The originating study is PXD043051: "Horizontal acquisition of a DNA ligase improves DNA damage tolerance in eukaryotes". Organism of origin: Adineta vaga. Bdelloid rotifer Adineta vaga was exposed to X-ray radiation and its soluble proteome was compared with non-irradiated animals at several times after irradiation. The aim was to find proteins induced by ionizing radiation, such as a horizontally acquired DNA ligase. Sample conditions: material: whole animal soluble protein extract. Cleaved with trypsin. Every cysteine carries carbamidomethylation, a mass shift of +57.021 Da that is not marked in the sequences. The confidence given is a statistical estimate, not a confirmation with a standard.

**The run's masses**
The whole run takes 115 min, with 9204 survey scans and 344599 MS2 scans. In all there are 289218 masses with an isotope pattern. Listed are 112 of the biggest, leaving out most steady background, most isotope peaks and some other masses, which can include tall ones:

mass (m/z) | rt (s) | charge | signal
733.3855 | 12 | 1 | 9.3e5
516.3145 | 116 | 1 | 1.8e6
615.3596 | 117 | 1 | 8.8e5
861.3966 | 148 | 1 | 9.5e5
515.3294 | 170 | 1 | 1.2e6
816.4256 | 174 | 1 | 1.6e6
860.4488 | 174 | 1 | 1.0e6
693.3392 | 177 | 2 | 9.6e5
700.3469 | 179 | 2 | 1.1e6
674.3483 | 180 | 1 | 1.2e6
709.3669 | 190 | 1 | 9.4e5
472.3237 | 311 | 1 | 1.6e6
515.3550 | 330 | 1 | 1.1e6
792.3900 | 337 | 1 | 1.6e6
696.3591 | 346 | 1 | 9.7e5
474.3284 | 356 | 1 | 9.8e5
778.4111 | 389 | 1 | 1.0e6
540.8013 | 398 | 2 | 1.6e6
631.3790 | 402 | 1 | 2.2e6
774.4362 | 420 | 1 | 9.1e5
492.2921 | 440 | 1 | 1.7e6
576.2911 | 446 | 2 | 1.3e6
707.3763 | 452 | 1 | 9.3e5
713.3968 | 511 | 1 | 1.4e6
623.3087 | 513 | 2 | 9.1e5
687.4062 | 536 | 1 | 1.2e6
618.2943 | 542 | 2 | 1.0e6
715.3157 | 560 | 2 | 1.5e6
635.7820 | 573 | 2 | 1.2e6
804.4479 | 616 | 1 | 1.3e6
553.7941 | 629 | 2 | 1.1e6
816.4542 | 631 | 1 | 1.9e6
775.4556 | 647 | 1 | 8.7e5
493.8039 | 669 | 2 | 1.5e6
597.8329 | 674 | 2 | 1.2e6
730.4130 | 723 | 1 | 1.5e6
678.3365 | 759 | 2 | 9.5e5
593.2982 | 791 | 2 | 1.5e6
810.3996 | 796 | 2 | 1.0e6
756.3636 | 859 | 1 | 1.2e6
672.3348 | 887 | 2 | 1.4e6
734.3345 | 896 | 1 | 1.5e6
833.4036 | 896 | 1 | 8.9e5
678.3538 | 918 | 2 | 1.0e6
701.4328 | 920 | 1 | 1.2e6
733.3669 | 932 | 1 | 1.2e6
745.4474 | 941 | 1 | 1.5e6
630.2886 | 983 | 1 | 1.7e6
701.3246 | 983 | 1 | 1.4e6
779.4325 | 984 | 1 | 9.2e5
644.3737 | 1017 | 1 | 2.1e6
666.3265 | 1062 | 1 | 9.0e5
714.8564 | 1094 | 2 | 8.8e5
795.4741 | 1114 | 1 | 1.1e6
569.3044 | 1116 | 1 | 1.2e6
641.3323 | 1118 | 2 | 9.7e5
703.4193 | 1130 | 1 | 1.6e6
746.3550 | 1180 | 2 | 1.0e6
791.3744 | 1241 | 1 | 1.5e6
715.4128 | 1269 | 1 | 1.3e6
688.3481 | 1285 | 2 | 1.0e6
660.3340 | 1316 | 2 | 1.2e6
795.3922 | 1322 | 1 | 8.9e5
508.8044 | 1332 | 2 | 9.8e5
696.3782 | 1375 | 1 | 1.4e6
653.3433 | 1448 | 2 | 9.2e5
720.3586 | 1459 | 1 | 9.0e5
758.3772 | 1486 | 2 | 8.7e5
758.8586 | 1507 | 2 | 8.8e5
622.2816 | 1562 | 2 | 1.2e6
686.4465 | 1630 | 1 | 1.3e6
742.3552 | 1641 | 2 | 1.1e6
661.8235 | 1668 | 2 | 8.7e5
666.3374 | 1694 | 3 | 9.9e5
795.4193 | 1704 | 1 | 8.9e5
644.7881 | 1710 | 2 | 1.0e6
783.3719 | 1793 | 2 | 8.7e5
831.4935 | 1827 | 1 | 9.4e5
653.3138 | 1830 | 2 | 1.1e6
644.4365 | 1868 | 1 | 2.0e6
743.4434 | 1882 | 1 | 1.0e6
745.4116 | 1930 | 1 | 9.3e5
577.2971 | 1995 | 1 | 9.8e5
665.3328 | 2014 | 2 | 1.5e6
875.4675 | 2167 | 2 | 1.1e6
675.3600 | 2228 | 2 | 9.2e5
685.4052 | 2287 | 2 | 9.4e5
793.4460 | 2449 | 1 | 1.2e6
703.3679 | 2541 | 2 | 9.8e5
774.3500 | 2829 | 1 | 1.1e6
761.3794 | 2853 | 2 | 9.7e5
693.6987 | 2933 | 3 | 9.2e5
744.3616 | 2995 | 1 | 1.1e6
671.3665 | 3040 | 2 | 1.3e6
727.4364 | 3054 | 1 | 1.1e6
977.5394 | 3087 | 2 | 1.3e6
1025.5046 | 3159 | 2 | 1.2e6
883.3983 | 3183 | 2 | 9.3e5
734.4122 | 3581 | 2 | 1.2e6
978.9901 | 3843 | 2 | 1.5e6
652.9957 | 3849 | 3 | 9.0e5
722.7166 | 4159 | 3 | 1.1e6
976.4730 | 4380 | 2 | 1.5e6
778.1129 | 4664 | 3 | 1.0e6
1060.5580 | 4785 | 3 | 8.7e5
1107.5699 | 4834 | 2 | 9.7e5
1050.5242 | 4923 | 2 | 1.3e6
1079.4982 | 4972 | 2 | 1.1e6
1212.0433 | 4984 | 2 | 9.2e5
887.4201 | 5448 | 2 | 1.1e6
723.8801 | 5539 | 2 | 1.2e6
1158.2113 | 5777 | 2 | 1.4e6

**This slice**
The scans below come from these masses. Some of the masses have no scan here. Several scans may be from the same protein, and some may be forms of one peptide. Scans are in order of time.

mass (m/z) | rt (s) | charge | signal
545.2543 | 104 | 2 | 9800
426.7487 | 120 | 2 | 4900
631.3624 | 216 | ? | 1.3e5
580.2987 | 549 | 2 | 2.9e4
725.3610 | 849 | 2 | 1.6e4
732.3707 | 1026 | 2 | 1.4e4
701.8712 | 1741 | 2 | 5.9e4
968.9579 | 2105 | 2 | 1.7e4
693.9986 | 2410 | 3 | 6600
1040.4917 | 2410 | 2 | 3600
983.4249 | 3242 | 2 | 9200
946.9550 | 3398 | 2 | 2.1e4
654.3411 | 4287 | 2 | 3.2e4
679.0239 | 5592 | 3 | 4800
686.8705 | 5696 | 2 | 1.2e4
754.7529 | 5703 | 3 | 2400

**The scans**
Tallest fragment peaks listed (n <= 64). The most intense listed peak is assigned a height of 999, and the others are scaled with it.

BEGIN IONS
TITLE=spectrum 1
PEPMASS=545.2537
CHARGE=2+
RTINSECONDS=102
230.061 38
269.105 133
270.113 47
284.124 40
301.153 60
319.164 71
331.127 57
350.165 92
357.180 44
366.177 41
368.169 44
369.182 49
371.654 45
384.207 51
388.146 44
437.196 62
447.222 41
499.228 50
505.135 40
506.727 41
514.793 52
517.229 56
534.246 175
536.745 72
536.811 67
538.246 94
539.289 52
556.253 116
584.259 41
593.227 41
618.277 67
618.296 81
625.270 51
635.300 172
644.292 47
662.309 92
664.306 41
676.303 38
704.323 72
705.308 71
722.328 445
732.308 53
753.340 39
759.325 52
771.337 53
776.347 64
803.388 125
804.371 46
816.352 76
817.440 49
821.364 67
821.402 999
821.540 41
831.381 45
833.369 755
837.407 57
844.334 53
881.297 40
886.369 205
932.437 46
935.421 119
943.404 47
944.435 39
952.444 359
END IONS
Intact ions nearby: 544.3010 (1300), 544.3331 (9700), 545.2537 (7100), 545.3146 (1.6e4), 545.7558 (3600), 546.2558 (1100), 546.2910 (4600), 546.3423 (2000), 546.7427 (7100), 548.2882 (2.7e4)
Fragment matches: 319.164 y3 | 447.222 y4 | 534.246 y5 | 635.300 y6 | 722.328 y7 | 821.402 y8 | 952.444 y9 | 269.105 b2 | 368.169 b3 | 556.253 b5 | 771.337 b7 | 886.369 b8 | 943.404 b9 | 301.153 y3-18 | 517.229 y5-17 | 618.277 y6-17 | 704.323 y7-18 | 705.308 y7-17 | 803.388 y8-18 | 804.371 y8-17 | 935.421 y9-17 | 350.165 b3-18 | 437.196 b4-18 | 538.246 b5-18 | 625.270 b6-18 | 753.340 b7-18 | 536.745 parent-17(2+) | 388.146 SQDG internal
Assignment: HMVSTSQDGK (secure)

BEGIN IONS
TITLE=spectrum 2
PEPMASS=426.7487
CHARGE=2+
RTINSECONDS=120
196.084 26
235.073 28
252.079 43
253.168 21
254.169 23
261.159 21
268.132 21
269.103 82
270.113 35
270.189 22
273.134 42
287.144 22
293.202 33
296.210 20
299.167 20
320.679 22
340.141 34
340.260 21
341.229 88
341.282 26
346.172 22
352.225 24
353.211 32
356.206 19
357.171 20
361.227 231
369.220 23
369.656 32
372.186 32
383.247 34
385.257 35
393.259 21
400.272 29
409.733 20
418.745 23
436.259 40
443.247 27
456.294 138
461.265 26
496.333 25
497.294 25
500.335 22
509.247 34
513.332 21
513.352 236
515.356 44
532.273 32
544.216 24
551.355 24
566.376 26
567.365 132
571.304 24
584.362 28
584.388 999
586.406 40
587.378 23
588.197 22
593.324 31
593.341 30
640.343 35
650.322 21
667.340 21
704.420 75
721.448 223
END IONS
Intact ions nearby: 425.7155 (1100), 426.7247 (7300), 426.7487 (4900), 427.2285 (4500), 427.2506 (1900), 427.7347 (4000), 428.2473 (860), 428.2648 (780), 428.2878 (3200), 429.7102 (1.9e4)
Fragment matches: 400.272 y3 | 513.352 y4 | 584.388 y5 | 721.448 y6 | 361.227 y6(2+) | 269.103 b2 | 340.141 b3 | 567.365 y5-17 | 704.420 y6-17 | 341.229 AIR internal
Assignment: MHAIRPK (probable)

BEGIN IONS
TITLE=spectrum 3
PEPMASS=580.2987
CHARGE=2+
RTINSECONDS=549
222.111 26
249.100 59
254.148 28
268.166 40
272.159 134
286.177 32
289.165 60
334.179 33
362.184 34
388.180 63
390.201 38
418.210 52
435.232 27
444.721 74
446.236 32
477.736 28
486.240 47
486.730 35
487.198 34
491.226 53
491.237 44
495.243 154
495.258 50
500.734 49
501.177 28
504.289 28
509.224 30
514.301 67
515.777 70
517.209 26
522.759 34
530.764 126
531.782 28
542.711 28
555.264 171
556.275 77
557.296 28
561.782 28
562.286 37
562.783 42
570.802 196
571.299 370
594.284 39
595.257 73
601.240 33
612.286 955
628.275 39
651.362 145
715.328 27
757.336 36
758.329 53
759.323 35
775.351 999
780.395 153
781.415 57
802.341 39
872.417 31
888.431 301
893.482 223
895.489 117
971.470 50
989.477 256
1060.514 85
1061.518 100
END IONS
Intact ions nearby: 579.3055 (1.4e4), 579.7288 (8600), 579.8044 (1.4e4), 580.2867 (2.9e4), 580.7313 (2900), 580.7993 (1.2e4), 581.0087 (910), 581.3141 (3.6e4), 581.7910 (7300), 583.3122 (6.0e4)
Fragment matches: 289.165 y2 | 418.210 y3 | 555.264 y4 | 612.286 y5 | 775.351 y6 | 388.180 y6(2+) | 888.431 y7 | 444.721 y7(2+) | 989.477 y8 | 495.243 y8(2+) | 1060.514 y9 | 530.764 y9(2+) | 272.159 b3 | 594.284 y5-18 | 595.257 y5-17 | 757.336 y6-18 | 758.329 y6-17 | 971.470 y8-18 | 486.240 y8-18(2+) | 486.730 y8-17(2+) | 254.148 b3-18 | 571.299 parent-18(2+) | 268.166 ATL-18 internal | 286.177 ATL internal | 334.179 LYG internal | 487.198 YGHE internal | 1061.518 y9 isotope
Assignment: VATLYGHENR (secure)

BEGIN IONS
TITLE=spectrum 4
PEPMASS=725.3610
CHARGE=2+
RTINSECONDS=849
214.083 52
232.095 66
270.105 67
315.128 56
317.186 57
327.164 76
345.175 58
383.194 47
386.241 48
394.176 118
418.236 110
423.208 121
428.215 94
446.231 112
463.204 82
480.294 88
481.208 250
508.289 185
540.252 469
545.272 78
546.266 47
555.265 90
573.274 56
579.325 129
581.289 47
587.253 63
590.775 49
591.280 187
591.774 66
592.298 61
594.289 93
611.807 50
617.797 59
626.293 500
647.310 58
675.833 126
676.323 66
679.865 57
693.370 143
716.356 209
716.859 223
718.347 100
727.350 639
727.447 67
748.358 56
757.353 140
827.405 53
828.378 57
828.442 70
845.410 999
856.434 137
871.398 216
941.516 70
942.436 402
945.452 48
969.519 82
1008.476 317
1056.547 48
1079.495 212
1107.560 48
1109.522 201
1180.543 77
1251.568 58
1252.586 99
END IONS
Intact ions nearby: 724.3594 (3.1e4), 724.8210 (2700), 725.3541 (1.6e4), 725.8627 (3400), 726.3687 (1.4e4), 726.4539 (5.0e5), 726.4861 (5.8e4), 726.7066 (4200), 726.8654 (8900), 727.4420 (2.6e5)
Fragment matches: 394.176 y3 | 481.208 y4 | 594.289 y5 | 757.353 y6 | 871.398 y7 | 942.436 y8 | 1079.495 y9 | 540.252 y9(2+) | 1180.543 y10 | 590.775 y10(2+) | 1251.568 y11 | 626.293 y11(2+) | 675.833 y12(2+) | 508.289 b5 | 579.325 b6 | 693.370 b7 | 856.434 b8 | 969.519 b9 | 1056.547 b10 | 480.294 a5 | 828.442 a8 | 941.516 a9 | 716.356 parent-18(2+) | 716.859 parent-18(2+) isotope
Assignment: VVATHANYISSCK (secure)

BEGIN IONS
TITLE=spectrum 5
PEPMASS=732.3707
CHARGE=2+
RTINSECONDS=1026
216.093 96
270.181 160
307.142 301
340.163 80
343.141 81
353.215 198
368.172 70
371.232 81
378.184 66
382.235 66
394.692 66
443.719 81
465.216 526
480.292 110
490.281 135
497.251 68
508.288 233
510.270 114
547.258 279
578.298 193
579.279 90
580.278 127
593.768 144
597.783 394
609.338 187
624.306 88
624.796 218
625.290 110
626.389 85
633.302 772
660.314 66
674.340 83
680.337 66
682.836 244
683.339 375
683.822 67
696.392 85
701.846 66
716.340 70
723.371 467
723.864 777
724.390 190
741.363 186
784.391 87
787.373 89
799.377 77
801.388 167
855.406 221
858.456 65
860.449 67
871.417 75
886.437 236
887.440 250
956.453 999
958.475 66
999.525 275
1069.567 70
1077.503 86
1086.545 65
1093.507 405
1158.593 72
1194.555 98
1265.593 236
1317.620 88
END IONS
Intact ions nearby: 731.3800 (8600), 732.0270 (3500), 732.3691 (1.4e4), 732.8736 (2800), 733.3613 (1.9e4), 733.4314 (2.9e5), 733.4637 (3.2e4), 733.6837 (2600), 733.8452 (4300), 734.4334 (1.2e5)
Fragment matches: 307.142 y2 | 378.184 y3 | 465.216 y4 | 578.298 y5 | 741.363 y6 | 855.406 y7 | 956.453 y8 | 1093.507 y9 | 547.258 y9(2+) | 1194.555 y10 | 597.783 y10(2+) | 1265.593 y11 | 633.302 y11(2+) | 682.836 y12(2+) | 270.181 b3 | 371.232 b4 | 508.288 b5 | 609.338 b6 | 723.371 b7 | 886.437 b8 | 443.719 b8(2+) | 999.525 b9 | 1086.545 b10 | 1317.620 b12 | 624.306 y11-18(2+) | 624.796 y11-17(2+) | 353.215 b4-18 | 490.281 b5-18 | 480.292 a5 | 723.864 parent-17(2+) | 340.163 THT internal | 683.339 y12(2+) isotope | 887.440 b8 isotope
Assignment: VVATHTNYISACK (secure)

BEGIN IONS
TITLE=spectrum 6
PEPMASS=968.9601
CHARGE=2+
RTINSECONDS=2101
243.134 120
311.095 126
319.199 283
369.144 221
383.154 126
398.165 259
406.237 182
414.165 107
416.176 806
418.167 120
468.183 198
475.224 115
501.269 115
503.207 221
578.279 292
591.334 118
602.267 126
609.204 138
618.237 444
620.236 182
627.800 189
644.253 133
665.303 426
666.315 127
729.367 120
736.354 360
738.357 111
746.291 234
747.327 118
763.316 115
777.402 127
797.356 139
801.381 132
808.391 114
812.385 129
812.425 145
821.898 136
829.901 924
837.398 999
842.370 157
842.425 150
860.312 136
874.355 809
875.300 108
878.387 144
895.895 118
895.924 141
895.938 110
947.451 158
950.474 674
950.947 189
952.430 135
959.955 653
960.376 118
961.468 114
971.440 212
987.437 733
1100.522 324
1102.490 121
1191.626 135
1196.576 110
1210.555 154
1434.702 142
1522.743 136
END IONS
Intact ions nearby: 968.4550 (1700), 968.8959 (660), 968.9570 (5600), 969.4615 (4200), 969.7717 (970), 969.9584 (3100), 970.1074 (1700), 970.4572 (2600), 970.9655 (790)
Fragment matches: 319.199 y3 | 406.237 y4 | 578.279 y6 | 665.303 y7 | 736.354 y8 | 837.398 y9 | 950.474 y10 | 1191.626 y12 | 1434.702 y14 | 829.901 y16(2+) | 416.176 b3 | 503.207 b4 | 618.237 b5 | 746.291 b6 | 874.355 b7 | 987.437 b8 | 1100.522 b9 | 895.895 b17(2+) | 398.165 b3-18 | 627.800 b11-18(2+) | 959.955 parent-18(2+) | 468.183 HSDQ internal
Assignment: FMHSDQQLLTASGDSTAK (uncertain) / FMHSDQQILTASGDSTAK (uncertain)
Leucine and isoleucine cannot be told apart here.

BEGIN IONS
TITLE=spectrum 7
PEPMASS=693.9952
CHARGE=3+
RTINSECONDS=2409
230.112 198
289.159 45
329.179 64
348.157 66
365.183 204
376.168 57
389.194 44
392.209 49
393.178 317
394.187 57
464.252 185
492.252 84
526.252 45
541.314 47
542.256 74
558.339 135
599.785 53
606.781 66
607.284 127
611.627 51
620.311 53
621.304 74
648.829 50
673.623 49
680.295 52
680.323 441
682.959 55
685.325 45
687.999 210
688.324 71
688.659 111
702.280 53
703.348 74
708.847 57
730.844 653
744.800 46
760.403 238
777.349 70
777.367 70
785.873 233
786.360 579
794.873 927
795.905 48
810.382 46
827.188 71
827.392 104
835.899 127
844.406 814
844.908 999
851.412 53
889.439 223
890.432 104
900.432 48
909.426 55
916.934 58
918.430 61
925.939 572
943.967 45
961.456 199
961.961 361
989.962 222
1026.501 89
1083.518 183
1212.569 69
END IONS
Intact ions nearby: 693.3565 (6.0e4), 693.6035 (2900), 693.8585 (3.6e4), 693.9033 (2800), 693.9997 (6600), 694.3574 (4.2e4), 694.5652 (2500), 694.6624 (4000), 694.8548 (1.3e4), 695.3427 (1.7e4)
Fragment matches: 558.339 y5 | 760.403 y7 | 889.439 y8 | 1026.501 y9 | 1083.518 y10 | 542.256 y10(2+) | 1212.569 y11 | 606.781 y11(2+) | 680.323 y12(2+) | 730.844 y13(2+) | 794.873 y14(2+) | 844.406 y15(2+) | 925.939 y16(2+) | 961.456 y17(2+) | 989.962 y18(2+) | 230.112 b3 | 393.178 b4 | 492.252 b5 | 620.311 b6 | 541.314 y5-17 | 785.873 y14-18(2+) | 786.360 y14-17(2+) | 835.899 y15-17(2+) | 916.934 y16-18(2+) | 703.348 b7-18 | 365.183 a4 | 464.252 a5 | 687.999 parent-18(3+) | 688.324 parent-17(3+) | 688.659 parent-17(3+) isotope | 844.908 y15(2+) isotope | 961.961 y17(2+) isotope
Assignment: TGAYVQTFEGHESDVNAVR (secure)

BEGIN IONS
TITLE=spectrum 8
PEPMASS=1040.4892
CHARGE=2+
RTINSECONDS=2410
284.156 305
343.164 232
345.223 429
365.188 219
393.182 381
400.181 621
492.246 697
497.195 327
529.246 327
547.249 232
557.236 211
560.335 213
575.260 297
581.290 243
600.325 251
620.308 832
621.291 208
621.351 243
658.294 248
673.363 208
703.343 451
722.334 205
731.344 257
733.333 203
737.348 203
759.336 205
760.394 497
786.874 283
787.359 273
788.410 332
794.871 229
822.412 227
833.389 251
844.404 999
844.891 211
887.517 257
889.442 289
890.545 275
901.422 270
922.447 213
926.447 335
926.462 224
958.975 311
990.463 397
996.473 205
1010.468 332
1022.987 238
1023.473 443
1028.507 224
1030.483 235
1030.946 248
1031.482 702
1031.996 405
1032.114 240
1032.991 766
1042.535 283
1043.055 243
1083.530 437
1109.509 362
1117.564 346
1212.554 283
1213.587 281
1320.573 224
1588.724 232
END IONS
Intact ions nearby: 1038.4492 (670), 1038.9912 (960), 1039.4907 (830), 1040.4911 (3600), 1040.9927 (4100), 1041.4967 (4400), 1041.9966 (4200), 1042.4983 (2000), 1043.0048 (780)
Same neutral mass as scan 7, at another charge and at about the same time. The peaks in common include scan 7's b5, b6, y7, y8, y10, y11, y14(2+) and y15(2+).
Fragment matches: 345.223 y3 | 673.363 y6 | 760.394 y7 | 889.442 y8 | 1083.530 y10 | 1212.554 y11 | 1588.724 y14 | 794.871 y14(2+) | 844.404 y15(2+) | 393.182 b4 | 492.246 b5 | 620.308 b6 | 1320.573 b12 | 722.334 y13-17(2+) | 703.343 b7-18 | 1031.482 parent-18(2+) | 1031.996 parent-17(2+) | 400.181 DVNA internal
Assignment: TGAYVQTFEGHESDVNAVR (secure)

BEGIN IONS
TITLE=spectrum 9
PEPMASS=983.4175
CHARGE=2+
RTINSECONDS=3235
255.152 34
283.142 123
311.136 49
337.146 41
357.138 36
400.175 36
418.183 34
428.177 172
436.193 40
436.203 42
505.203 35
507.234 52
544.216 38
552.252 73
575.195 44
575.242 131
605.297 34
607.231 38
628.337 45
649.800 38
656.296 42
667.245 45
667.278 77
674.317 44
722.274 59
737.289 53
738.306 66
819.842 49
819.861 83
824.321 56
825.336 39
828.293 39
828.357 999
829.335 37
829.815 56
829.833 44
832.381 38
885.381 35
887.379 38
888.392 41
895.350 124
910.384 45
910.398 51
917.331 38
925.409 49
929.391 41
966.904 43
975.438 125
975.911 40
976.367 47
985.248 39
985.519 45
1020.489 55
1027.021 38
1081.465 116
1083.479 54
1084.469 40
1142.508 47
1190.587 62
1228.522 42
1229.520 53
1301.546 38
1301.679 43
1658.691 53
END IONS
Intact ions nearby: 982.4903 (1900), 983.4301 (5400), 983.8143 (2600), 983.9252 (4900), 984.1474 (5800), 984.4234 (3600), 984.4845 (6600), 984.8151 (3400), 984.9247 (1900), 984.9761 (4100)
Fragment matches: 436.193 y3 | 507.234 y4 | 737.289 y6 | 824.321 y7 | 895.350 y8 | 1081.465 y10 | 1228.522 y11 | 828.357 y16(2+) | 311.136 b2 | 552.252 b5 | 667.278 b6 | 738.306 b7 | 885.381 b8 | 1142.508 b11 | 418.183 y3-18 | 819.842 y16-17(2+) | 283.142 a2 | 357.138 PSGD internal | 428.177 PSGDA internal | 575.242 PSGDAF internal | 1229.520 y11 isotope
Assignment: FYPSGDAFVSASDDATCR (secure)

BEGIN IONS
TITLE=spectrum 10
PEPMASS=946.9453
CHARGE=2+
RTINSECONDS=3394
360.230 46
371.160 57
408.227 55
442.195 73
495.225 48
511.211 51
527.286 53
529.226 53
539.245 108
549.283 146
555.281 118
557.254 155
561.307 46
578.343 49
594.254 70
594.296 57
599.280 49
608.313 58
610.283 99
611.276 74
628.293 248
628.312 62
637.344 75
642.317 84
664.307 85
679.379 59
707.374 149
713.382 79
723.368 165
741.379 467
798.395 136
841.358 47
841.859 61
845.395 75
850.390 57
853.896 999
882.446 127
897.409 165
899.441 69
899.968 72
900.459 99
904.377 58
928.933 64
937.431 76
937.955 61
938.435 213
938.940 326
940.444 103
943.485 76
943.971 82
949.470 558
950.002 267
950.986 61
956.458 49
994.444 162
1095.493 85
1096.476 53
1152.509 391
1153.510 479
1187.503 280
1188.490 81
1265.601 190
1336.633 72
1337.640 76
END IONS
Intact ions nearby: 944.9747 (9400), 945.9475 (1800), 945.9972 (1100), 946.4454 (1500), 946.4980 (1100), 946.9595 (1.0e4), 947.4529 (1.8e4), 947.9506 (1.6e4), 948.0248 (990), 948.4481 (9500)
Fragment matches: 549.283 y4 | 664.307 y5 | 850.390 y6 | 937.431 y7 | 994.444 y8 | 1095.493 y9 | 1152.509 y10 | 1265.601 y11 | 1336.633 y12 | 853.896 y16(2+) | 897.409 y17(2+) | 557.254 b6 | 628.293 b7 | 741.379 b8 | 798.395 b9 | 899.441 b10 | 956.458 b11 | 539.245 b6-18 | 610.283 b7-18 | 723.368 b8-18 | 713.382 a8 | 938.435 parent-17(2+) | 442.195 PDGTA internal | 555.281 PDGTAL internal | 938.940 parent-17(2+) isotope | 1153.510 y10 isotope | 1337.640 y12 isotope
Assignment: VSPDGTALGTGSWDCTIR (secure)

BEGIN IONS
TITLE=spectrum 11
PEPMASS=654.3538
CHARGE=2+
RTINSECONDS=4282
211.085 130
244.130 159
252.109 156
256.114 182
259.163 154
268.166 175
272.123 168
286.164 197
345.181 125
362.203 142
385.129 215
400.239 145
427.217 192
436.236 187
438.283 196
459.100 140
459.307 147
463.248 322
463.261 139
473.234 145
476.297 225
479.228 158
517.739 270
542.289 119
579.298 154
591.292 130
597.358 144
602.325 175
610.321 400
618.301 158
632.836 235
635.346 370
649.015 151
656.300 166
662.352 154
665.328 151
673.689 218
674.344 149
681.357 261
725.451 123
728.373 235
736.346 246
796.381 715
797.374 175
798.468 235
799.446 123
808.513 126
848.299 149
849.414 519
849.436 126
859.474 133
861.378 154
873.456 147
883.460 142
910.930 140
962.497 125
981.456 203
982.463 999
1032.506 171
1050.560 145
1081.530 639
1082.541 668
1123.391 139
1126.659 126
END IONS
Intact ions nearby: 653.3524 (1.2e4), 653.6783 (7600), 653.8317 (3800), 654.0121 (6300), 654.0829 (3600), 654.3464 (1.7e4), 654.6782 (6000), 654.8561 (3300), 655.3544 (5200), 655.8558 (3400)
Fragment matches: 362.203 y3 | 463.248 y4 | 610.321 y5 | 681.357 y6 | 796.381 y7 | 982.463 y8 | 1081.530 y9 | 244.130 y2-17 | 345.181 y3-17 | 1082.541 y9 isotope
Assignment: LIVWDAFTTNK (secure)

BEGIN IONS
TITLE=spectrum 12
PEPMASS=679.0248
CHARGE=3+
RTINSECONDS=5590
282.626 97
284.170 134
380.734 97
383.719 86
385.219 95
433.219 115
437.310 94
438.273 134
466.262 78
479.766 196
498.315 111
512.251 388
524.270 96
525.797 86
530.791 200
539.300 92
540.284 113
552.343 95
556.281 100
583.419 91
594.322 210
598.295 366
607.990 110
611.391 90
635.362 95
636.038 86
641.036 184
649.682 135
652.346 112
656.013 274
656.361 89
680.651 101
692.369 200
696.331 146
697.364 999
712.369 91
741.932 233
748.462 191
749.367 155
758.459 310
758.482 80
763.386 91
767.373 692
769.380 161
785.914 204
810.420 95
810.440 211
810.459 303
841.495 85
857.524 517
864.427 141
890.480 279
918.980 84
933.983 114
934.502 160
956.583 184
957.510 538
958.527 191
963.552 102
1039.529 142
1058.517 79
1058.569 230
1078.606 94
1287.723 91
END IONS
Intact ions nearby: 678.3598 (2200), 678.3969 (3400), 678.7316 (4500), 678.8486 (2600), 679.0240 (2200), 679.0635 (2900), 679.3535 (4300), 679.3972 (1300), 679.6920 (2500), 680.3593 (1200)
Fragment matches: 284.170 y2 | 598.295 y5 | 697.364 y6 | 810.440 y7 | 957.510 y8 | 1058.569 y9 | 692.369 y12(2+) | 890.480 y15(2+) | 933.983 y16(2+) | 466.262 b5 | 652.346 b6 | 767.373 b7 | 864.427 b8 | 749.367 b7-18 | 438.273 a5 | 512.251 PLWD internal | 696.331 PSPLWD internal
Assignment: APSPLWDPLTFIVNEAHK (secure)
Likely interfering peptide: LPIIDPVTNNVVFILTHK (3+, m/z 678.40): 385.219 y3 | 437.310 b4 | 552.343 b5 | 611.391 y5 | 748.462 b7 | 758.459 y6 | 857.524 y7 | 963.552 b9

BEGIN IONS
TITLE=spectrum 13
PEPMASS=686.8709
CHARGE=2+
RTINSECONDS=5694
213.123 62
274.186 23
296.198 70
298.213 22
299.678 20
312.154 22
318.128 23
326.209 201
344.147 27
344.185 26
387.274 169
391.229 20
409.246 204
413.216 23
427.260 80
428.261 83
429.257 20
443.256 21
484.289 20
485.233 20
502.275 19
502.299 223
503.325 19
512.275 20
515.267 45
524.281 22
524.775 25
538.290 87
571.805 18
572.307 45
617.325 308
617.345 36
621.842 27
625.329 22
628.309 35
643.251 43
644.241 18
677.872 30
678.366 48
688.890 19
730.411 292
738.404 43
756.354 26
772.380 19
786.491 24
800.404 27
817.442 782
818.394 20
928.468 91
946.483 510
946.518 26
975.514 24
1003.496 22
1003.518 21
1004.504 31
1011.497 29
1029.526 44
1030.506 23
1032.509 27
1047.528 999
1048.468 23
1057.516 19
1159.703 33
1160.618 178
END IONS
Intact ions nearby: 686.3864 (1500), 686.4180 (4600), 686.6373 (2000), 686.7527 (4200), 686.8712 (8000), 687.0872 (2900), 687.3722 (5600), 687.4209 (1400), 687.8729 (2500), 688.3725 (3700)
Fragment matches: 274.186 y2 | 387.274 y3 | 502.299 y4 | 617.325 y5 | 730.411 y6 | 817.442 y7 | 946.483 y8 | 1047.528 y9 | 1160.618 y10 | 213.123 b2 | 326.209 b3 | 427.260 b4 | 484.289 y4-18 | 800.404 y7-17 | 928.468 y8-18 | 1029.526 y9-18 | 1030.506 y9-17 | 515.267 y9-18(2+) | 571.805 y10-18(2+) | 572.307 y10-17(2+) | 621.842 y11-17(2+) | 409.246 b4-18 | 538.290 b5-18 | 625.329 b6-18 | 738.404 b7-18 | 298.213 a3 | 677.872 parent-18(2+) | 678.366 parent-17(2+) | 318.128 TES internal | 344.147 IDD internal | 344.185 ITE internal
Assignment: (ac)-AVITESIDDLVR (secure)

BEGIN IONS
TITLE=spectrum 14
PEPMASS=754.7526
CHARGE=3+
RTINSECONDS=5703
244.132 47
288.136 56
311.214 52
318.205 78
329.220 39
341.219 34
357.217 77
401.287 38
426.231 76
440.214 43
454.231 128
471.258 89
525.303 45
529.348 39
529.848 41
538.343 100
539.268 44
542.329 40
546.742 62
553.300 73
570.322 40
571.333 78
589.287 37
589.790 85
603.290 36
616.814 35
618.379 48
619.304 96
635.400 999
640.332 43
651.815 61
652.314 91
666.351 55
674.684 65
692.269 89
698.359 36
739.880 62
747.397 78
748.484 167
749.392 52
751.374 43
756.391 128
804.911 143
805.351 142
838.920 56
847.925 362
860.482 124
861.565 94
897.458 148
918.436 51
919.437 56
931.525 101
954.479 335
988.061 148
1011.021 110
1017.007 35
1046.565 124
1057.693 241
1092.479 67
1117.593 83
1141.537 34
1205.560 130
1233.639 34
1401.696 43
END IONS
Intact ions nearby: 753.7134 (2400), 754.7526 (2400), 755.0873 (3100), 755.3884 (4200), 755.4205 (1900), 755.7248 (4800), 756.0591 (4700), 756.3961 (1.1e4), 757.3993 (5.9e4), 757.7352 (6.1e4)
Fragment matches: nothing assigned
Assignment: no confident match

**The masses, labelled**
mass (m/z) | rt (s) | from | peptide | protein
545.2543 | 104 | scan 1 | HMVSTSQDGK | Uncharacterized protein (A0A814Z274)
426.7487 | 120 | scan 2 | MHAIRPK | Glycosyl hydrolase-like 10 domain-containing protein (A0A814U7D2)
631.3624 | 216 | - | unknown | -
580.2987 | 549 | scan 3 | VATLYGHENR | Uncharacterized protein (A0A814Z274)
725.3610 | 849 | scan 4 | VVATHANYISSCK | Uncharacterized protein (A0A814Z274)
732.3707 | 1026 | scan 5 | VVATHTNYISACK | a variant or close relative of Uncharacterized protein (A0A814Z274)
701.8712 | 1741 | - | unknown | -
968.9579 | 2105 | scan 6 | FMHSDQQLLTASGDSTAK (I or L uncertain) | Uncharacterized protein (A0A814Z274)
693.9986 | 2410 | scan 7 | TGAYVQTFEGHESDVNAVR | Uncharacterized protein (A0A814Z274)
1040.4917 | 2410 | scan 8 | TGAYVQTFEGHESDVNAVR | Uncharacterized protein (A0A814Z274)
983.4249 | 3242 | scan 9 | FYPSGDAFVSASDDATCR | Uncharacterized protein (A0A814Z274)
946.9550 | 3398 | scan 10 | VSPDGTALGTGSWDCTIR | Uncharacterized protein (A0A814Z274)
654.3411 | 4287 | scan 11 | LIVWDAFTTNK | Uncharacterized protein (A0A814Z274)
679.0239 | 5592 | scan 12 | APSPLWDPLTFIVNEAHK | Glycosyl hydrolase-like 10 domain-containing protein (A0A814U7D2)
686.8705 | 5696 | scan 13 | (ac)-AVITESIDDLVR | a variant or close relative of Uncharacterized protein (A0A814Z274)
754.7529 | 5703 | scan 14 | unknown | -

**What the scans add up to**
- Scans 1, 3, 4, 5, 6, 7, 8, 9, 10, 11 and 13: 10 peptides of Uncharacterized protein (IZO911_LOCUS31901, A0A814Z274, Adineta steineri) or of its close relatives.
- Scans 2 and 12: 2 peptides of Glycosyl hydrolase-like 10 domain-containing protein (EDS130_LOCUS23536, A0A814U7D2, Adineta ricciae). These scans cover residues 148-165 and 289-295 of its 445 residues.